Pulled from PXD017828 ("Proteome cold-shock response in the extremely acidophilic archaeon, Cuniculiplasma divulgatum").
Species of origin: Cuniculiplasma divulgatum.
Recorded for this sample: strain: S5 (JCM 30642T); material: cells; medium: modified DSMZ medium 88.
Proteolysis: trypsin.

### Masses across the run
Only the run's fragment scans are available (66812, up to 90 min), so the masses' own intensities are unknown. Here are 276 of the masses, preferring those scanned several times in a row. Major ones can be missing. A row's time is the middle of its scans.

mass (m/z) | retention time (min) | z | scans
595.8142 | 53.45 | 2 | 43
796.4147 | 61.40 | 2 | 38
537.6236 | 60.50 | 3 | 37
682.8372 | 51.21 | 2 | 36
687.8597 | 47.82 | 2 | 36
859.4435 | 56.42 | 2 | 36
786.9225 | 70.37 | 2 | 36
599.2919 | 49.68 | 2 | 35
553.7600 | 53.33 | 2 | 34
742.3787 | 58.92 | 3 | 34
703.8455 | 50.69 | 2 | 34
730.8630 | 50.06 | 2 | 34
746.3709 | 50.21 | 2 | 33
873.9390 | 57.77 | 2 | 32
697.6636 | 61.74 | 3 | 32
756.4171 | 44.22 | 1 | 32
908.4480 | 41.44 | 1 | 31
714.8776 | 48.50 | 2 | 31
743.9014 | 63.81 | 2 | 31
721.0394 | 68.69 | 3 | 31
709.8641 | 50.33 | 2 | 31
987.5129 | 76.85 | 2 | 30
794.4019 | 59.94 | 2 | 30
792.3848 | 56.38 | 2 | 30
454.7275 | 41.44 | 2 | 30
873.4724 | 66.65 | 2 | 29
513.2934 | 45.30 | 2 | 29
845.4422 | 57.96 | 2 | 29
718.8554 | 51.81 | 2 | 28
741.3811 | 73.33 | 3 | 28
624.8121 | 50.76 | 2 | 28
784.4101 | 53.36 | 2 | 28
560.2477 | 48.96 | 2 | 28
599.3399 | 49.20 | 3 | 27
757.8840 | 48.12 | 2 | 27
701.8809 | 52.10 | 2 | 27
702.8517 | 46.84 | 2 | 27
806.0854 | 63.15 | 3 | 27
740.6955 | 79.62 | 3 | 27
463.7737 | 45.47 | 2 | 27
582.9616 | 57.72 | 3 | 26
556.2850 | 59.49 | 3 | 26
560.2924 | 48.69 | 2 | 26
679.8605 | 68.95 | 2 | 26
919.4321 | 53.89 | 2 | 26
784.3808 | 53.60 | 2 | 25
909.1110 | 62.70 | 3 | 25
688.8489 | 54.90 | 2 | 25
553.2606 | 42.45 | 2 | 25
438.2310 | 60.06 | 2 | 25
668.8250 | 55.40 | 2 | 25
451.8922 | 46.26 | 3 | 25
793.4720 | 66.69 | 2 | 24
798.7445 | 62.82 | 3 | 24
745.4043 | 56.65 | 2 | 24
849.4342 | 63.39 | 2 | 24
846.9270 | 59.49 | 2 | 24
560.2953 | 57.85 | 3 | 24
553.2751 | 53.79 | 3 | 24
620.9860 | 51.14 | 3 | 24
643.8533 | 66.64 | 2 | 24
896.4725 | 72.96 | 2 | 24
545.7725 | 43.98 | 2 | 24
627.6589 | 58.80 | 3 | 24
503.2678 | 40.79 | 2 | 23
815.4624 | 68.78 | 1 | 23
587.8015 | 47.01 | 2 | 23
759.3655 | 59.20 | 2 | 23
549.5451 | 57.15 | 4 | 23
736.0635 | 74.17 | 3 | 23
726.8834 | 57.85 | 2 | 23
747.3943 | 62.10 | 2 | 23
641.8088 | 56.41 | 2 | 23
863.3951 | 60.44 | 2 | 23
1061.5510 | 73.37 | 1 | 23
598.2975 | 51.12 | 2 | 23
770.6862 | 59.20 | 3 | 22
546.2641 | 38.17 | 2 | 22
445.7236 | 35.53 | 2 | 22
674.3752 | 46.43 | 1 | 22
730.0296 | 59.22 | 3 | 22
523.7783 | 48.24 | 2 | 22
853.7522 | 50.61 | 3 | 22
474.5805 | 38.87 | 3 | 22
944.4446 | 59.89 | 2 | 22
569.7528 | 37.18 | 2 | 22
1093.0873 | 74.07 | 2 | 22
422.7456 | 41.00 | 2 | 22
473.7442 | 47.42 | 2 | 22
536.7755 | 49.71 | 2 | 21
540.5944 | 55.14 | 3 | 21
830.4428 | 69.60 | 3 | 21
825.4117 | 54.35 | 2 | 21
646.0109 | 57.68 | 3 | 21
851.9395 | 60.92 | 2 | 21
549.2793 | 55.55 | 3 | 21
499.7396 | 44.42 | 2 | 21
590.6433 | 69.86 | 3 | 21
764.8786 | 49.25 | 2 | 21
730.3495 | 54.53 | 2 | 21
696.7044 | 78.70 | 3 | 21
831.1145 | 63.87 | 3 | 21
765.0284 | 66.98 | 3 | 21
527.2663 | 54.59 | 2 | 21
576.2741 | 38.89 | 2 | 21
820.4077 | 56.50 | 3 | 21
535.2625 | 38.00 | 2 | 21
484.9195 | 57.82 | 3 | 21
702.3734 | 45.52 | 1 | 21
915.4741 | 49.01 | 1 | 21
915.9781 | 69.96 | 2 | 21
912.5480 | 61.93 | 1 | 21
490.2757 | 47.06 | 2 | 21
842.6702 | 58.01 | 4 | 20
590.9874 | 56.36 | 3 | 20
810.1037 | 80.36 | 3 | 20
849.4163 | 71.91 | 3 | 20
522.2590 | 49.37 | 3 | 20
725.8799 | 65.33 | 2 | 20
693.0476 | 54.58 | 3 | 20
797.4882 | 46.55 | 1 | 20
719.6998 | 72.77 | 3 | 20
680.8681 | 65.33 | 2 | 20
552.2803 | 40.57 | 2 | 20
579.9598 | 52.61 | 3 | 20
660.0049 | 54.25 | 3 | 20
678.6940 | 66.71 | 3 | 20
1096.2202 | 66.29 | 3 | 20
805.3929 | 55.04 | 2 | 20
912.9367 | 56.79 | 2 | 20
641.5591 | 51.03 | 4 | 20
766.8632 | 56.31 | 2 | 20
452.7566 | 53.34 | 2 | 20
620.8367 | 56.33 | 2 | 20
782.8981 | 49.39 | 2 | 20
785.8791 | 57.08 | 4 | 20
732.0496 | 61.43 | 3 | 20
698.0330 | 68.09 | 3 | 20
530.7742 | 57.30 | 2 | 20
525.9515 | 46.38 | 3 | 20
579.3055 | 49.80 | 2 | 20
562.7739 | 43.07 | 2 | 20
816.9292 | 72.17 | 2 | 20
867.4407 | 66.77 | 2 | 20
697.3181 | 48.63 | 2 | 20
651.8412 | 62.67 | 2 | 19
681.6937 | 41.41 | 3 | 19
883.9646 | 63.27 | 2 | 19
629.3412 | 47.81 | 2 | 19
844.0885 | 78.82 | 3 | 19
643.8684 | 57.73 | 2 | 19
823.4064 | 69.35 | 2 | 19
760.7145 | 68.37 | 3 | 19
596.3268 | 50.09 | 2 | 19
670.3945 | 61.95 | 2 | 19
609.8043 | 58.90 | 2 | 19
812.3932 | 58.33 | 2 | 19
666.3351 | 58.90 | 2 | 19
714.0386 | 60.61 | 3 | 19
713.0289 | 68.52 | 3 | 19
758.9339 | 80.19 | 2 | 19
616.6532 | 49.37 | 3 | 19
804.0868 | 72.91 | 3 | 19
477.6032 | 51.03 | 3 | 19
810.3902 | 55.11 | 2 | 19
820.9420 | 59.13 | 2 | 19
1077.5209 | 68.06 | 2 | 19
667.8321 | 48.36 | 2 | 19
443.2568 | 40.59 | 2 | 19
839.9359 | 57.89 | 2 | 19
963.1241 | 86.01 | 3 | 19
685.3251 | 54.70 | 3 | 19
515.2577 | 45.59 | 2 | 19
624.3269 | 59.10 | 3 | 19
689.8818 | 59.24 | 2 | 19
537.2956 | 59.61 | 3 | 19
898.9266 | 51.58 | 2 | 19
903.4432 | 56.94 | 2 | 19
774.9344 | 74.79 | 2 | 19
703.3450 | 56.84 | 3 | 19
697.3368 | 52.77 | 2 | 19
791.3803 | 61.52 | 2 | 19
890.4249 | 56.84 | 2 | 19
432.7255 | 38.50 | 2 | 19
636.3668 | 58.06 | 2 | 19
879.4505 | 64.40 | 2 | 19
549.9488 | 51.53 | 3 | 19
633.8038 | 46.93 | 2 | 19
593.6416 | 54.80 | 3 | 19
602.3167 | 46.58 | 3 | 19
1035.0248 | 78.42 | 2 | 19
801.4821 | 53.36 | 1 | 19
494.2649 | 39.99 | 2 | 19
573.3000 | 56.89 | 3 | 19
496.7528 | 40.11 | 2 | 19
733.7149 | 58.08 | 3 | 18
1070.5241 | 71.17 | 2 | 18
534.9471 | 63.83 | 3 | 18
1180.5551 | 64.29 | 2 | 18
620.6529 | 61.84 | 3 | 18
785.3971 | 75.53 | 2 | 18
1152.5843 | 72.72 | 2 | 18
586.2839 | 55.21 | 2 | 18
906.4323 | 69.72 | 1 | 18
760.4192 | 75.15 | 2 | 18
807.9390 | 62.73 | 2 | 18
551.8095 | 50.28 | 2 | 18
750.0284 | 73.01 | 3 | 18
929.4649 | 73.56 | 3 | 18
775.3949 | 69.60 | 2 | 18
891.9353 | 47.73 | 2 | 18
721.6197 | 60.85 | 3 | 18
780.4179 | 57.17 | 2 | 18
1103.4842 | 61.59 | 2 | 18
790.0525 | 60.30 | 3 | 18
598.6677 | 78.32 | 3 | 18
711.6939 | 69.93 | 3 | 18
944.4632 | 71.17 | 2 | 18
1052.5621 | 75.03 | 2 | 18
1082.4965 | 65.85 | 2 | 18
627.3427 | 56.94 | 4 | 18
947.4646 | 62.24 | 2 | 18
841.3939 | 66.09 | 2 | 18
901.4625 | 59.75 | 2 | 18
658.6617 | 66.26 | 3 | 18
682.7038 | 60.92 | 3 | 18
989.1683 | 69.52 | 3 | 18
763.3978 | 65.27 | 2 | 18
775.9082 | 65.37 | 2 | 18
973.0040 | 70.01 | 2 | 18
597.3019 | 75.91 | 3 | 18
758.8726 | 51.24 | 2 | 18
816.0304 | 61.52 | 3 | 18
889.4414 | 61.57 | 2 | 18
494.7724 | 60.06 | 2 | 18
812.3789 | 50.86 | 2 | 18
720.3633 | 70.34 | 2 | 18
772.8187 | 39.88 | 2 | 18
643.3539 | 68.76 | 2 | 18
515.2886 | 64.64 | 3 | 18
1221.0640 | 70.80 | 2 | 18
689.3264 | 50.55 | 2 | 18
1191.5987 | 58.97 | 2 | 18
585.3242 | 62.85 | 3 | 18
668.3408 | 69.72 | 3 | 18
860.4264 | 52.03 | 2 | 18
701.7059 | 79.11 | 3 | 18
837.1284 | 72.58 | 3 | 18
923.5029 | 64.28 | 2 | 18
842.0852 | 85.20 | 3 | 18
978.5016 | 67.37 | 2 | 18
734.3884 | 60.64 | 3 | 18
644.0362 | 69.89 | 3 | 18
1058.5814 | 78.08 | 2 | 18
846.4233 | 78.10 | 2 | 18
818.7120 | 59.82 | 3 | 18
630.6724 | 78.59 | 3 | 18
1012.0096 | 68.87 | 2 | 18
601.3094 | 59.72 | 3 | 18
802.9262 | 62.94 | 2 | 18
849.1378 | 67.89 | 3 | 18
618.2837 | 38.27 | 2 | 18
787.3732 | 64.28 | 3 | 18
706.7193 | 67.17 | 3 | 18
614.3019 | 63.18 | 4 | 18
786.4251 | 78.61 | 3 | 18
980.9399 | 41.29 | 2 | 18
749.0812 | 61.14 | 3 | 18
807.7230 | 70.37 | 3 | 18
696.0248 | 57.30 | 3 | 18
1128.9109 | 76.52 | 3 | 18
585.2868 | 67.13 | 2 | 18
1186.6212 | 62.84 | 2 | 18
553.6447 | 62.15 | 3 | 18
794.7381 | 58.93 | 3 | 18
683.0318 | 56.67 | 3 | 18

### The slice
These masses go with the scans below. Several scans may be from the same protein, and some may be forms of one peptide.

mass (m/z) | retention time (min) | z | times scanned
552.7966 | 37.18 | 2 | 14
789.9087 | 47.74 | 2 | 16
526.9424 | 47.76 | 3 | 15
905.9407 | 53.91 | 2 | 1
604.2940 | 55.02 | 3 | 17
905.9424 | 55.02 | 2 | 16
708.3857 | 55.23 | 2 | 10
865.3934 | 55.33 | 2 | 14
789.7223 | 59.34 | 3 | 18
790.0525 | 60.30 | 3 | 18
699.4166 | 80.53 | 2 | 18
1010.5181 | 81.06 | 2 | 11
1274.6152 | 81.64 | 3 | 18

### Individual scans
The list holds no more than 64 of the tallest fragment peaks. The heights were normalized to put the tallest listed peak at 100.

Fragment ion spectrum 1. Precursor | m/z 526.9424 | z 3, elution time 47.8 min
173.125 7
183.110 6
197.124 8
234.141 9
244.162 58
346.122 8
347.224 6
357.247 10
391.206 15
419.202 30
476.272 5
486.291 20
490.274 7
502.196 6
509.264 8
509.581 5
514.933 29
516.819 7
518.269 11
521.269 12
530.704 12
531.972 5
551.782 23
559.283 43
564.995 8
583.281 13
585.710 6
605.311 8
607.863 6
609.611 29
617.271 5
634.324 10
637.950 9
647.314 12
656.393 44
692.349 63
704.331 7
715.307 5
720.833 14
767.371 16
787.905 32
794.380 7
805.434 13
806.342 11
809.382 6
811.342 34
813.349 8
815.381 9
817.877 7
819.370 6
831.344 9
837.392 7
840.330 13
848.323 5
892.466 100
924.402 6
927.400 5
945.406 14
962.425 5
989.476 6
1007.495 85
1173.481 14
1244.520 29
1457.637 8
Candidate peptides:
* EIGHVENGSGIEIPK (prob. 0.90)
Identified fragments:
  244.162 y2
  357.247 y3
  419.202 b4-18
  486.291 y4
  518.269 b5-18
  521.269 p-17(3+)
  647.314 b6-18
  656.393 y6
  819.370 b8-17
  962.425 b10-18

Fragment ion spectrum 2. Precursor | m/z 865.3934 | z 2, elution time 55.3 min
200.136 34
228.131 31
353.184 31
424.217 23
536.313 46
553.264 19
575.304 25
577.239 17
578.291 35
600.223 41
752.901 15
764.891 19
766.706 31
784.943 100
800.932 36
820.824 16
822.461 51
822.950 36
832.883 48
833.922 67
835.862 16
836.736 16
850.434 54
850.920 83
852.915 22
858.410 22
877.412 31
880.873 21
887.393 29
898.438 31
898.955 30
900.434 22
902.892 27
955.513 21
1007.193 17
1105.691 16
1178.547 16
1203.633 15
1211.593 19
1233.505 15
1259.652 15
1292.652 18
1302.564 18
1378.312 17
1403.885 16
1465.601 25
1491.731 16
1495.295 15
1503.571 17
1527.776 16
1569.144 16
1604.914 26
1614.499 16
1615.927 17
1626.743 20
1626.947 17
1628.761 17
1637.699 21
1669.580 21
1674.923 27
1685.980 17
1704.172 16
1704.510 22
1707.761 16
Candidate peptides:
* EQGLTMDETFPGYNK (prob. 0.60)
Identified fragments:
  424.217 y3
  578.291 y5
  1302.564 y11

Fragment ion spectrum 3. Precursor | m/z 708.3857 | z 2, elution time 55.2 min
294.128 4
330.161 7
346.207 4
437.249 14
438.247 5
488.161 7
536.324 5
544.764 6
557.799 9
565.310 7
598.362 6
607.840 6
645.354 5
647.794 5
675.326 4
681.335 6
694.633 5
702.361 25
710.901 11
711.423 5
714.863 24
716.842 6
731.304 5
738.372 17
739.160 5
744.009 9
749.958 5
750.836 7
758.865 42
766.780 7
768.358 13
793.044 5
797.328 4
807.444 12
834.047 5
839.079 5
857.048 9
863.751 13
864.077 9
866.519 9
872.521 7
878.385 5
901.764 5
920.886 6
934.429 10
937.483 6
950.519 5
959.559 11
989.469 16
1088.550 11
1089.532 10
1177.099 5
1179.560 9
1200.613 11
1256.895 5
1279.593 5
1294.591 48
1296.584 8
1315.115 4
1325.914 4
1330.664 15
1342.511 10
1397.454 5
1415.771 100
Candidate peptides:
* EIDVSGSVIGIAQK (prob. 0.60)
Identified fragments:
  330.161 a3
  346.207 y3
  872.521 y9
  959.559 y10
  1415.771 p

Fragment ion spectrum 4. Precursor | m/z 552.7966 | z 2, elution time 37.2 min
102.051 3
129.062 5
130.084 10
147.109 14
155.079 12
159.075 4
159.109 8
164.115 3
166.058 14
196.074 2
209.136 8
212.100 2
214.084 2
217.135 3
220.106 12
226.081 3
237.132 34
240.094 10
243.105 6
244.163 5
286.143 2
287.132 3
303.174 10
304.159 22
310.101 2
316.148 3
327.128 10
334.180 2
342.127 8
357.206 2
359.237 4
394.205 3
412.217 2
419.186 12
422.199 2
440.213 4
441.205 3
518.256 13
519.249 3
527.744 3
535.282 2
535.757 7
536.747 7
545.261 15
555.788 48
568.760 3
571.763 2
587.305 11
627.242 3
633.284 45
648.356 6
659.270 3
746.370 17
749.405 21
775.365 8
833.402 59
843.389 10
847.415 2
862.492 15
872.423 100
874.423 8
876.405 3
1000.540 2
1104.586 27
Candidate peptides:
* NQITTGETIK (prob. 0.90)
Identified fragments:
  130.084 y1-17
  226.081 b2-17
  243.105 b2
  440.213 b4-17
  648.356 y6
  749.405 y7
  862.492 y8
  1104.586 p

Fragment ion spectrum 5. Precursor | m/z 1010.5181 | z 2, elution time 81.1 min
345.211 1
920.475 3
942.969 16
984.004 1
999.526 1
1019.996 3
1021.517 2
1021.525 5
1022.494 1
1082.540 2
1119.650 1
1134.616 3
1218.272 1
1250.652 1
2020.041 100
Candidate peptides:
* LGEFYYIITPSDVFLDK (prob. 0.60)
Identified fragments:
  920.475 y8
  999.526 b8
  1021.517 y9
  1082.540 b9-18
  1134.616 y10
  2020.041 p

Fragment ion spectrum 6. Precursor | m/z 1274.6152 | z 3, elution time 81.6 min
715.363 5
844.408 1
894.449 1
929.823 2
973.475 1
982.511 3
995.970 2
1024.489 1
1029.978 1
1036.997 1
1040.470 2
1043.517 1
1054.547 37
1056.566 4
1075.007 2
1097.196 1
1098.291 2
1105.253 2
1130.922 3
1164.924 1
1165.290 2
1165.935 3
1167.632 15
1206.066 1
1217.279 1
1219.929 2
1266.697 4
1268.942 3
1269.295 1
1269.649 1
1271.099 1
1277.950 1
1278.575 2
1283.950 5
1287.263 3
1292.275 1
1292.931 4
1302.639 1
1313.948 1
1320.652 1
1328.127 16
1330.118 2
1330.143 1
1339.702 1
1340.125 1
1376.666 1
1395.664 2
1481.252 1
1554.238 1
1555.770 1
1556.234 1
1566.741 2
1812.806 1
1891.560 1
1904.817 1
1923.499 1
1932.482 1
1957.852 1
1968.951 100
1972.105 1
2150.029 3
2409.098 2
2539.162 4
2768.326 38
Candidate peptides:
* NAQVLSVANNEAQLMDSETYETFVLPLEPDQIDK (prob. 0.60)
Identified fragments:
  715.363 y6
  844.408 y7
  1054.547 y9
  1167.632 y10
  1266.697 y11
  1268.942 p-17(3+)
  2409.098 b22
  2539.162 b23-17
  2768.326 b25

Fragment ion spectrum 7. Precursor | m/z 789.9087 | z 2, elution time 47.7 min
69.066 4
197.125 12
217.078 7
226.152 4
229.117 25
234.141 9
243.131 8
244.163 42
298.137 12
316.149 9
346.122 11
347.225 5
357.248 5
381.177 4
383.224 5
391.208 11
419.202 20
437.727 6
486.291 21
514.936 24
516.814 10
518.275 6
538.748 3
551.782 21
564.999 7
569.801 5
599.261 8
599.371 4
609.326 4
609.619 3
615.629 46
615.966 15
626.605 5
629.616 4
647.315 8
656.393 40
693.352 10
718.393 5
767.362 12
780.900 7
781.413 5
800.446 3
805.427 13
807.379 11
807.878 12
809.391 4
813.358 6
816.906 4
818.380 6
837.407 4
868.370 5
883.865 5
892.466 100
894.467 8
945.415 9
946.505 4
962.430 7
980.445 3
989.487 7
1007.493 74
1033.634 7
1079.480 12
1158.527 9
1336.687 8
Same neutral mass as scan 1, in a different charge state and at about the same time. The peaks in common include that scan's y2, y3, y4 and y6.
Candidate peptides:
* EIGHVENGSGIEIPK (prob. 0.99)
Identified fragments:
  226.152 y2-18
  243.131 b2
  244.163 y2
  357.248 y3
  381.177 b7-18(2+)
  419.202 b4-18
  486.291 y4
  518.275 b5-18
  538.748 b11-17(2+)
  599.371 y5
  647.315 b6-18
  656.393 y6
  780.900 p-18(2+)
  800.446 y8
  818.380 b8-18
  962.430 b10-18
  980.445 b10
  1336.687 y13

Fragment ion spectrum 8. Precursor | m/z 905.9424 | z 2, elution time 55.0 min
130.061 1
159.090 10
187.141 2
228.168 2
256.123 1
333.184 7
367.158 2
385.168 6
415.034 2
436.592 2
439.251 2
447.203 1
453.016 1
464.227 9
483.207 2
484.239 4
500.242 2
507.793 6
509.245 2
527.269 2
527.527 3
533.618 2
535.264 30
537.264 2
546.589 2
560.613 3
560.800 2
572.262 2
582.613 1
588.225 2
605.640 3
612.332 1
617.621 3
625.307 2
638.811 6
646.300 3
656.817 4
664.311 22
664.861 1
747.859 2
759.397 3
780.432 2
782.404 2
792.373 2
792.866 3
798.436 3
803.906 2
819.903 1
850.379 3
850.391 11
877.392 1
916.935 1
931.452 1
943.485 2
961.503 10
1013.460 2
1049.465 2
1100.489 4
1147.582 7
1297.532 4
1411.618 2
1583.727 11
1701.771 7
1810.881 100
Candidate peptides:
* VKPGTEVSYWEAMGTR (prob. 0.99)
Identified fragments:
  159.090 immonium W
  228.168 b2
  333.184 y3
  447.203 y4-17
  464.227 y4
  484.239 internal PGTEV
  535.264 y5
  612.332 b6
  638.811 b11(2+)
  646.300 y6-18
  664.311 y6
  780.432 b8-18
  792.373 y14(2+)
  798.436 b8
  850.391 y7
  943.485 b9-18
  961.503 b9
  1013.460 y8
  1100.489 y9
  1147.582 b10
  1411.618 y12-18
  1583.727 y14
  1810.881 p

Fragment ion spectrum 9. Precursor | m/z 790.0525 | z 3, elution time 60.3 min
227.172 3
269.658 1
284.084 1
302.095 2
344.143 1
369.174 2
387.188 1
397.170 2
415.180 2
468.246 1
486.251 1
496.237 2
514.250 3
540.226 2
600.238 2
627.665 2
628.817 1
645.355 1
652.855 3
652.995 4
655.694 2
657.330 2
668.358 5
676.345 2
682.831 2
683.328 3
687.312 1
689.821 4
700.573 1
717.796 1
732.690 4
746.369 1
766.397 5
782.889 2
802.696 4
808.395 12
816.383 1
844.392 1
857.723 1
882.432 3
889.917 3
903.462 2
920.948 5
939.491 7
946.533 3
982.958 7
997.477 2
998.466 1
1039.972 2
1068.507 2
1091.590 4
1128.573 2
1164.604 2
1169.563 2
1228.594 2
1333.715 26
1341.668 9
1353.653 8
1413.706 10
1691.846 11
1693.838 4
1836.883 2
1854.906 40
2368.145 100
Candidate peptides:
* EGDLVYSLQSSGIHSN(deam)GFTTVR (prob. 0.65)
Identified fragments:
  284.084 b3-18
  302.095 b3
  387.188 a4
  397.170 b4-18
  415.180 b4
  496.237 b5-18
  514.250 b5
  746.369 y14(2+)
  882.432 y8
  997.477 b19(2+)
  1691.846 y16
  1836.883 y17-18
  1854.906 y17
  2368.145 p

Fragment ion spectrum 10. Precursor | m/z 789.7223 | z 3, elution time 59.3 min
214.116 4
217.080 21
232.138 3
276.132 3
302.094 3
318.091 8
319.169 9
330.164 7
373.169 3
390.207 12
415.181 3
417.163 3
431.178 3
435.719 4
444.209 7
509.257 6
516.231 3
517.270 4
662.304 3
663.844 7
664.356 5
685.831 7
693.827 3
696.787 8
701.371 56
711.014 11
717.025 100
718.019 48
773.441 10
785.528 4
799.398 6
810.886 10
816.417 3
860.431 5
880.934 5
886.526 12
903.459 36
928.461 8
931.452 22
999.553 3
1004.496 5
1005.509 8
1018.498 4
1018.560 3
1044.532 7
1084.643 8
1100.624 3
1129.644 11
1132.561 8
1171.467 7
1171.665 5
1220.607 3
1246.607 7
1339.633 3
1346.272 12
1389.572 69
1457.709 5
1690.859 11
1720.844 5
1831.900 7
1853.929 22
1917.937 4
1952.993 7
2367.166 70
Candidate peptides:
* EGDLVYSLQSSGIHSNGFTTVR (prob. 0.60)
Identified fragments:
  302.094 b3
  415.181 b4
  1018.498 y9
  1690.859 y16
  1853.929 y17
  1952.993 y18
  2367.166 p

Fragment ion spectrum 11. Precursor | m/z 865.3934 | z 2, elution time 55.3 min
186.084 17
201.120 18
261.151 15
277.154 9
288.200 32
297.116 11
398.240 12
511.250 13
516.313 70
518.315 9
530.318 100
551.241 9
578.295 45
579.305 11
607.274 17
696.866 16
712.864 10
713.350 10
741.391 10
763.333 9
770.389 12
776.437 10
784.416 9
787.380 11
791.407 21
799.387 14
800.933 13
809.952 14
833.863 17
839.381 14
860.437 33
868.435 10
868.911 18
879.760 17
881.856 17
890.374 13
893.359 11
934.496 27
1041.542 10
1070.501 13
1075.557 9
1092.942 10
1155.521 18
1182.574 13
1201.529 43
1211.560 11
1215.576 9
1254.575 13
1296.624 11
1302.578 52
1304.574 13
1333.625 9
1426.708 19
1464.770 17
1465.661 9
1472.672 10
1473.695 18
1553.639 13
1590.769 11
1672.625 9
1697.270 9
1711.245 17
Candidate peptides:
* EQGLTMDETFPGYNK (prob. 0.90)
Identified fragments:
  261.151 y2
  297.116 b3-18
  511.250 b5-18
  578.295 y5
  1201.529 y10
  1302.578 y11
  1472.672 y13

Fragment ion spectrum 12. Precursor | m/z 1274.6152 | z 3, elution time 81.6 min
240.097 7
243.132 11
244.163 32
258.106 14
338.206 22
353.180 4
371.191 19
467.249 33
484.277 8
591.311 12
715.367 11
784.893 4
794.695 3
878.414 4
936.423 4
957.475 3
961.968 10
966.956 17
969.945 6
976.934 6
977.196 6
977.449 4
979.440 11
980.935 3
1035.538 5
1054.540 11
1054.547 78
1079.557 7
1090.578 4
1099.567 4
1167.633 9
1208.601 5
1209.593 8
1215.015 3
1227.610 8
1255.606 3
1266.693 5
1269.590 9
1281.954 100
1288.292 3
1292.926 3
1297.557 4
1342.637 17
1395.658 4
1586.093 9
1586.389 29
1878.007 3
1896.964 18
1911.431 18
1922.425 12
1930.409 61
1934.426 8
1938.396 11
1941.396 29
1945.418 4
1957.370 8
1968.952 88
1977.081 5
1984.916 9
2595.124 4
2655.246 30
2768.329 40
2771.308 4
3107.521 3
Candidate peptides:
* NAQVLSVANNEAQLMDSETYETFVLPLEPDQIDK (prob. 0.60)
Identified fragments:
  715.367 y6
  957.475 y8
  1054.540 y9
  1167.633 y10
  1266.693 y11
  1911.431 p(2+)
  2655.246 b24
  2768.329 b25
  3107.521 b28

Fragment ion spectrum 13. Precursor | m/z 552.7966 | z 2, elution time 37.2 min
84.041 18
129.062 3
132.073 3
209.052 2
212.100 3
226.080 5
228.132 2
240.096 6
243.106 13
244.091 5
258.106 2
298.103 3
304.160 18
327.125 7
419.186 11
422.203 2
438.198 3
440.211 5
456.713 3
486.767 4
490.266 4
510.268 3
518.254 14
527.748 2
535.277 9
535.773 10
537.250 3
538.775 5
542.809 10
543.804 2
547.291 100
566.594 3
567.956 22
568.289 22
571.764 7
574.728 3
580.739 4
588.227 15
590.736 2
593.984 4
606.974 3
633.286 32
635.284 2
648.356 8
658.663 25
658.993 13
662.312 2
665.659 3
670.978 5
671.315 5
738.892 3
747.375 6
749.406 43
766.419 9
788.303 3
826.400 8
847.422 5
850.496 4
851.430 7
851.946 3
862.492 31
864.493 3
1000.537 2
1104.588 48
The same precursor as scan 4 and at about the same time. The peaks in common include scan 4's b2, y6, y7 and y8.
Candidate peptides:
* NQITTGETIK (prob. 0.90)
Identified fragments:
  226.080 b2-17
  243.106 b2
  440.211 b4-17
  486.767 y9-18(2+)
  648.356 y6
  749.406 y7
  862.492 y8
  1104.588 p

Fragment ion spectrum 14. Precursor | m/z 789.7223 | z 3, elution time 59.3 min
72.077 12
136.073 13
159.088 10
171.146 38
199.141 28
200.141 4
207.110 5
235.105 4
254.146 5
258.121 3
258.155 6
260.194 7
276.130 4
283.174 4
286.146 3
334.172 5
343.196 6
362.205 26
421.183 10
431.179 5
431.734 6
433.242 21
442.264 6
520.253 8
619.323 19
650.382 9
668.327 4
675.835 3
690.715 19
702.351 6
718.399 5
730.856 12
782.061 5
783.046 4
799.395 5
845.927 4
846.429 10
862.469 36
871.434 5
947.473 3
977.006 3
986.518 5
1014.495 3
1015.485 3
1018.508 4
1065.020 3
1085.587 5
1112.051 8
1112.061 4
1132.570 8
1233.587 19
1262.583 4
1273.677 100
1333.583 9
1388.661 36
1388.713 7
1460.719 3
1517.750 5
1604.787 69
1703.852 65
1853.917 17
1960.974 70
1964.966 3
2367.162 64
Candidate peptides:
* EGDLVYSLQSSGIHSNGFTTVR (prob. 0.60)
Identified fragments:
  136.073 immonium Y
  845.927 y16(2+)
  977.006 y18(2+)
  1018.508 y9
  1853.917 y17
  2367.162 p

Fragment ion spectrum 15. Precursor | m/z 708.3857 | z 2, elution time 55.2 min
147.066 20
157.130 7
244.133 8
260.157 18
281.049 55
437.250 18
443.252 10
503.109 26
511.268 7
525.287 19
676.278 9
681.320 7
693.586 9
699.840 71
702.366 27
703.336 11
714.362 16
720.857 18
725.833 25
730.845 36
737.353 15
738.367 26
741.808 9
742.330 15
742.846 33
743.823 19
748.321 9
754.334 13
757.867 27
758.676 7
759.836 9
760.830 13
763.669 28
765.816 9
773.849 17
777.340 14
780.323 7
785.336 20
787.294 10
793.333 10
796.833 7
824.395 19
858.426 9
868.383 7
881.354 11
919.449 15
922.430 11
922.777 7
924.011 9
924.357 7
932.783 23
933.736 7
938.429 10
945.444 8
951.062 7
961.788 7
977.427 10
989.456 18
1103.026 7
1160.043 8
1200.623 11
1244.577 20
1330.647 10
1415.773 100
Candidate peptides:
* EIDVSGSVIGIAQK (prob. 0.60)
Identified fragments:
  1415.773 p

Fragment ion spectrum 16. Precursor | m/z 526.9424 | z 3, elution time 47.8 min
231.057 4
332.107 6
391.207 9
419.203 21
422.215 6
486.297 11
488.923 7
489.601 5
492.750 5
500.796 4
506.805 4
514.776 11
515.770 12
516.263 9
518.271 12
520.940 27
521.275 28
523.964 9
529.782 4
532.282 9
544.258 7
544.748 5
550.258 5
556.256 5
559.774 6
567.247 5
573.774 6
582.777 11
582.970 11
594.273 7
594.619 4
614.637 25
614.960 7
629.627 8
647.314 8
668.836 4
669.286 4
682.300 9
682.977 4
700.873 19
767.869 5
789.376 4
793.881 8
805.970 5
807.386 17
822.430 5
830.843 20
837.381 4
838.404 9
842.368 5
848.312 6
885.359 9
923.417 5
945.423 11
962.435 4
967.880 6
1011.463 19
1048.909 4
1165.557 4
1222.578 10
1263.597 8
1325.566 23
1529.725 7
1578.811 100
Candidate peptides:
* EIGHVENGSGIEIPK (prob. 0.90)
Identified fragments:
  419.203 b4-18
  486.297 y4
  518.271 b5-18
  520.940 p-18(3+)
  521.275 p-17(3+)
  647.314 b6-18
  668.836 y13(2+)
  923.417 b9
  962.435 b10-18
  1222.578 b12
  1578.811 p

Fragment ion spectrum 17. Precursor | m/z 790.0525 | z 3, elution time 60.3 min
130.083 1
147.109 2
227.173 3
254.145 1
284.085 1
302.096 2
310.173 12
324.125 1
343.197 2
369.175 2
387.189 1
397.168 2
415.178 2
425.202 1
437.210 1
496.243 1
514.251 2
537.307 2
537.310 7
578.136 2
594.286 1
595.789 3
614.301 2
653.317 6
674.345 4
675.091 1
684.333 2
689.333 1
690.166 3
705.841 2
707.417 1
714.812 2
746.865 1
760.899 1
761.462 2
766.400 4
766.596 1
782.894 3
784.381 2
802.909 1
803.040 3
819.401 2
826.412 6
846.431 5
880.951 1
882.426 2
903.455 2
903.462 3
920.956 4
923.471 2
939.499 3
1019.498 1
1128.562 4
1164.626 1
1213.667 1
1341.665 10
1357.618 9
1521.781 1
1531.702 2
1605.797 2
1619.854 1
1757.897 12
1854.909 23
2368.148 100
Candidate peptides:
* EGDLVYSLQSSGIHSN(deam)GFTTVR (prob. 0.75)
Identified fragments:
  284.085 b3-18
  302.096 b3
  387.189 a4
  397.168 b4-18
  415.178 b4
  496.243 b5-18
  514.251 b5
  784.381 p-17(3+)
  802.909 y15(2+)
  846.431 y16(2+)
  882.426 y8
  1019.498 y9
  1854.909 y17
  2368.148 p

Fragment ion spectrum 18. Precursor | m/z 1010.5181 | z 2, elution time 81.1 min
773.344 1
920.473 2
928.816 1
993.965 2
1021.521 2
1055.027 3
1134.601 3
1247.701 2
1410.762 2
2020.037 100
Candidate peptides:
* LGEFYYIITPSDVFLDK (prob. 0.90)
Identified fragments:
  773.344 b6
  920.473 y8
  1021.521 y9
  1134.601 y10
  1247.701 y11
  1410.762 y12
  2020.037 p

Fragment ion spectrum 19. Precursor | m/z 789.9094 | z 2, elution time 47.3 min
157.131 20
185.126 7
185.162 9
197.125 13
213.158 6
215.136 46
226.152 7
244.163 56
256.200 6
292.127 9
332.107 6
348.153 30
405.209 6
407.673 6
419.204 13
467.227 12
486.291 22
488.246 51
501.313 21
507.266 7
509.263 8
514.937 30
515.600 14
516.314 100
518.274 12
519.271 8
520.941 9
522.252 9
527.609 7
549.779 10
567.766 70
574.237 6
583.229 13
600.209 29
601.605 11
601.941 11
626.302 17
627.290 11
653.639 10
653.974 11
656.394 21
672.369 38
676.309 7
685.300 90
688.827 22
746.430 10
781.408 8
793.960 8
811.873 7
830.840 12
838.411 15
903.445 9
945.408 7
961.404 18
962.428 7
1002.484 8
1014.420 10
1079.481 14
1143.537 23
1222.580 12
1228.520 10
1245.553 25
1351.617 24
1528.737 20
Same neutral mass as scan 1, at another charge and at about the same time. The peaks in common include that scan's y2, y4 and y6.
Candidate peptides:
* EIGHVENGSGIEIPK (prob. 0.90)
Identified fragments:
  215.136 a2
  244.163 y2
  419.204 b4-18
  486.291 y4
  518.274 b5-18
  656.394 y6
  781.408 p-17(2+)
  962.428 b10-18
  1222.580 b12

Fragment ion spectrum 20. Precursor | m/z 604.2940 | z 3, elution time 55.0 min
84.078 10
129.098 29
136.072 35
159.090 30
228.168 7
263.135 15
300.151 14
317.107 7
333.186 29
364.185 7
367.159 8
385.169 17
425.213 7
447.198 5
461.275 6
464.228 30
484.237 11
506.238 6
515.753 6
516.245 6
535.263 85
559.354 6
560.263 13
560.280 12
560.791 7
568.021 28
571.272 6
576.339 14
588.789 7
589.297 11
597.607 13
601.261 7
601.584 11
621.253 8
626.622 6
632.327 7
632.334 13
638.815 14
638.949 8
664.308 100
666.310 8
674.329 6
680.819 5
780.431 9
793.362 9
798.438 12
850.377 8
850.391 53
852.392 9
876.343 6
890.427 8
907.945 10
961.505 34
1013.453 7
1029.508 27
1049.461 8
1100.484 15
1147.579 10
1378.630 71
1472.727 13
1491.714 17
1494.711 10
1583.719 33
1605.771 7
The same neutral mass as scan 8, in a different charge state and at about the same time. Recurring here: scan 8's y3, y4, y5, y6, y7, y8, y9 and y14.
Candidate peptides:
* VKPGTEVSYWEAMGTR (prob. 0.99)
Identified fragments:
  159.090 immonium W
  228.168 b2
  333.186 y3
  385.169 internal PGTE
  447.198 y4-17
  464.228 y4
  535.263 y5
  571.272 y15(3+)
  638.815 b11(2+)
  664.308 y6
  674.329 b12(2+)
  780.431 b8-18
  798.438 b8
  850.391 y7
  961.505 b9
  1013.453 y8
  1100.484 y9
  1147.579 b10
  1583.719 y14

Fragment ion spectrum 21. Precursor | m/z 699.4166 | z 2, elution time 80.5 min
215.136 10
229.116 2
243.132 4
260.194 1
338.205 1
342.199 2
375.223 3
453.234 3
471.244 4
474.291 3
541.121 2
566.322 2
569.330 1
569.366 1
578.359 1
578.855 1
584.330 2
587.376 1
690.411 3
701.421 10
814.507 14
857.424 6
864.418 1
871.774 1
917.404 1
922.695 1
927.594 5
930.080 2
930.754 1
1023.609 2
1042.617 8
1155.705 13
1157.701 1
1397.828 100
Candidate peptides:
* EILDIINLVDIK (prob. 0.99)
Identified fragments:
  215.136 a2
  229.116 internal LD
  243.132 b2
  260.194 y2
  338.205 b3-18
  375.223 y3
  453.234 b4-18
  471.244 b4
  474.291 y4
  566.322 b5-18
  569.366 y5-18
  578.359 y10(2+)
  578.855 y10(2+)+i
  584.330 b5
  587.376 y5
  690.411 p-18(2+)
  701.421 y6
  814.507 y7
  927.594 y8
  1023.609 b9
  1042.617 y9
  1155.705 y10
  1397.828 p

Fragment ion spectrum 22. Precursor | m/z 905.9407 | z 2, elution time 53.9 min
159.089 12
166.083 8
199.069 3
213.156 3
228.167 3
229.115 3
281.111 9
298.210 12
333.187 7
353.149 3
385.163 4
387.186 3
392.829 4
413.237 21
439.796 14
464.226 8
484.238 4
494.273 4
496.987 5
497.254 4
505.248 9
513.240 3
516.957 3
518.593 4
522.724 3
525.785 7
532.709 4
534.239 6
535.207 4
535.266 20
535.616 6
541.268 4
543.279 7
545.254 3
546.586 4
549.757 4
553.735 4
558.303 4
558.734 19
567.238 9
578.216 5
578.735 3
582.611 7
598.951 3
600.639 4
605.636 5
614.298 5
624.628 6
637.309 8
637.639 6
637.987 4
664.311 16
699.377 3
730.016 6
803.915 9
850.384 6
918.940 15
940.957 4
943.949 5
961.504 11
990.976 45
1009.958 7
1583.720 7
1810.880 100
Same precursor as scan 8. The peaks in common include scan 8's b2, b9, y3, y4, y5, y6, y7 and y14.
Candidate peptides:
* VKPGTEVSYWEAMGTR (prob. 0.90)
Identified fragments:
  228.167 b2
  333.187 y3
  464.226 y4
  535.266 y5
  664.311 y6
  850.384 y7
  961.504 b9
  1583.720 y14
  1810.880 p

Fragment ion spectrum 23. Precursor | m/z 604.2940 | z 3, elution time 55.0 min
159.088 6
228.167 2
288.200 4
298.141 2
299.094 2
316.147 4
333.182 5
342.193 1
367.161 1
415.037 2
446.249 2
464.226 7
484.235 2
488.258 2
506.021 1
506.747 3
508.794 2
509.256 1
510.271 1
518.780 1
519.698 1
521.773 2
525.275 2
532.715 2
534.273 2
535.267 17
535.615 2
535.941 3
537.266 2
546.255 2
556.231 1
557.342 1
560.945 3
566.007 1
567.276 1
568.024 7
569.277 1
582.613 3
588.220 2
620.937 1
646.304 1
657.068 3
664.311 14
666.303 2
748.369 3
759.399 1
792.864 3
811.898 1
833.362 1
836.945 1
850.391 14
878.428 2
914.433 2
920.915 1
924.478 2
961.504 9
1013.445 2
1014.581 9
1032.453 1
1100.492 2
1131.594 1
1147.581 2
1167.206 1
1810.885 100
Same precursor as scan 20 and at about the same time. Recurring here: that scan's b10, y3, y4, y5, y6, y7, y8 and y9.
Candidate peptides:
* VKPGTEVSYWEAMGTR (prob. 0.99)
Identified fragments:
  228.167 b2
  333.182 y3
  464.226 y4
  535.267 y5
  646.304 y6-18
  664.311 y6
  833.362 y7-17
  850.391 y7
  961.504 b9
  1013.445 y8
  1100.492 y9
  1147.581 b10
  1810.885 p

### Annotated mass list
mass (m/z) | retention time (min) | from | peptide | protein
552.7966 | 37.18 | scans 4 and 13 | NQITTGETIK | Phosphoribosylformylglycinamidine cyclo-ligase (A0A1N5SPS8)
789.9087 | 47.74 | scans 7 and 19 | EIGHVENGSGIEIPK | Phosphoribosylformylglycinamidine cyclo-ligase (A0A1N5SPS8)
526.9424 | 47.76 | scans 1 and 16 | EIGHVENGSGIEIPK | Phosphoribosylformylglycinamidine cyclo-ligase (A0A1N5SPS8)
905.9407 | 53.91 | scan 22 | VKPGTEVSYWEAMGTR | eif5a
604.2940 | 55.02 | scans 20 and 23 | VKPGTEVSYWEAMGTR | eif5a
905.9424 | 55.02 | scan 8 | VKPGTEVSYWEAMGTR | eif5a
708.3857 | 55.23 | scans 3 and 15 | EIDVSGSVIGIAQK (uncertain) | Phosphoribosylformylglycinamidine cyclo-ligase (A0A1N5SPS8), if the peptide is right
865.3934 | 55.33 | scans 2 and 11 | EQGLTMDETFPGYNK | Phosphoribosylformylglycinamidine cyclo-ligase (A0A1N5SPS8)
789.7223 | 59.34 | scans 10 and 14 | EGDLVYSLQSSGIHSNGFTTVR (uncertain) | Phosphoribosylformylglycinamidine cyclo-ligase (A0A1N5SPS8), if the peptide is right
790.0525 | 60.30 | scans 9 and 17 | EGDLVYSLQSSGIHSN(deam)GFTTVR (uncertain) | Phosphoribosylformylglycinamidine cyclo-ligase (A0A1N5SPS8), if the peptide is right
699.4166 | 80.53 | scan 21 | EILDIINLVDIK | Phosphoribosylformylglycinamidine cyclo-ligase (A0A1N5SPS8)
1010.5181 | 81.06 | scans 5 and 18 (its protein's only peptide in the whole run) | LGEFYYIITPSDVFLDK | Predicted cell division protein SepF homolog (A0A1N5SS54) (rests on one peptide)
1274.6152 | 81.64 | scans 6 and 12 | NAQVLSVANNEAQLMDSETYETFVLPLEPDQIDK (uncertain) | eif5a, if the peptide is right

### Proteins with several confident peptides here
- Scans 1, 4, 7, 11, 13, 16, 19 and 21: 4 peptides of Phosphoribosylformylglycinamidine cyclo-ligase (CPM_0274, A0A1N5SPS8). These scans cover residues 157-166, 193-207, 223-234 and 315-329 of its 338 residues. Scans 2, 3, 9, 10, 14, 15 and 17 may belong here too.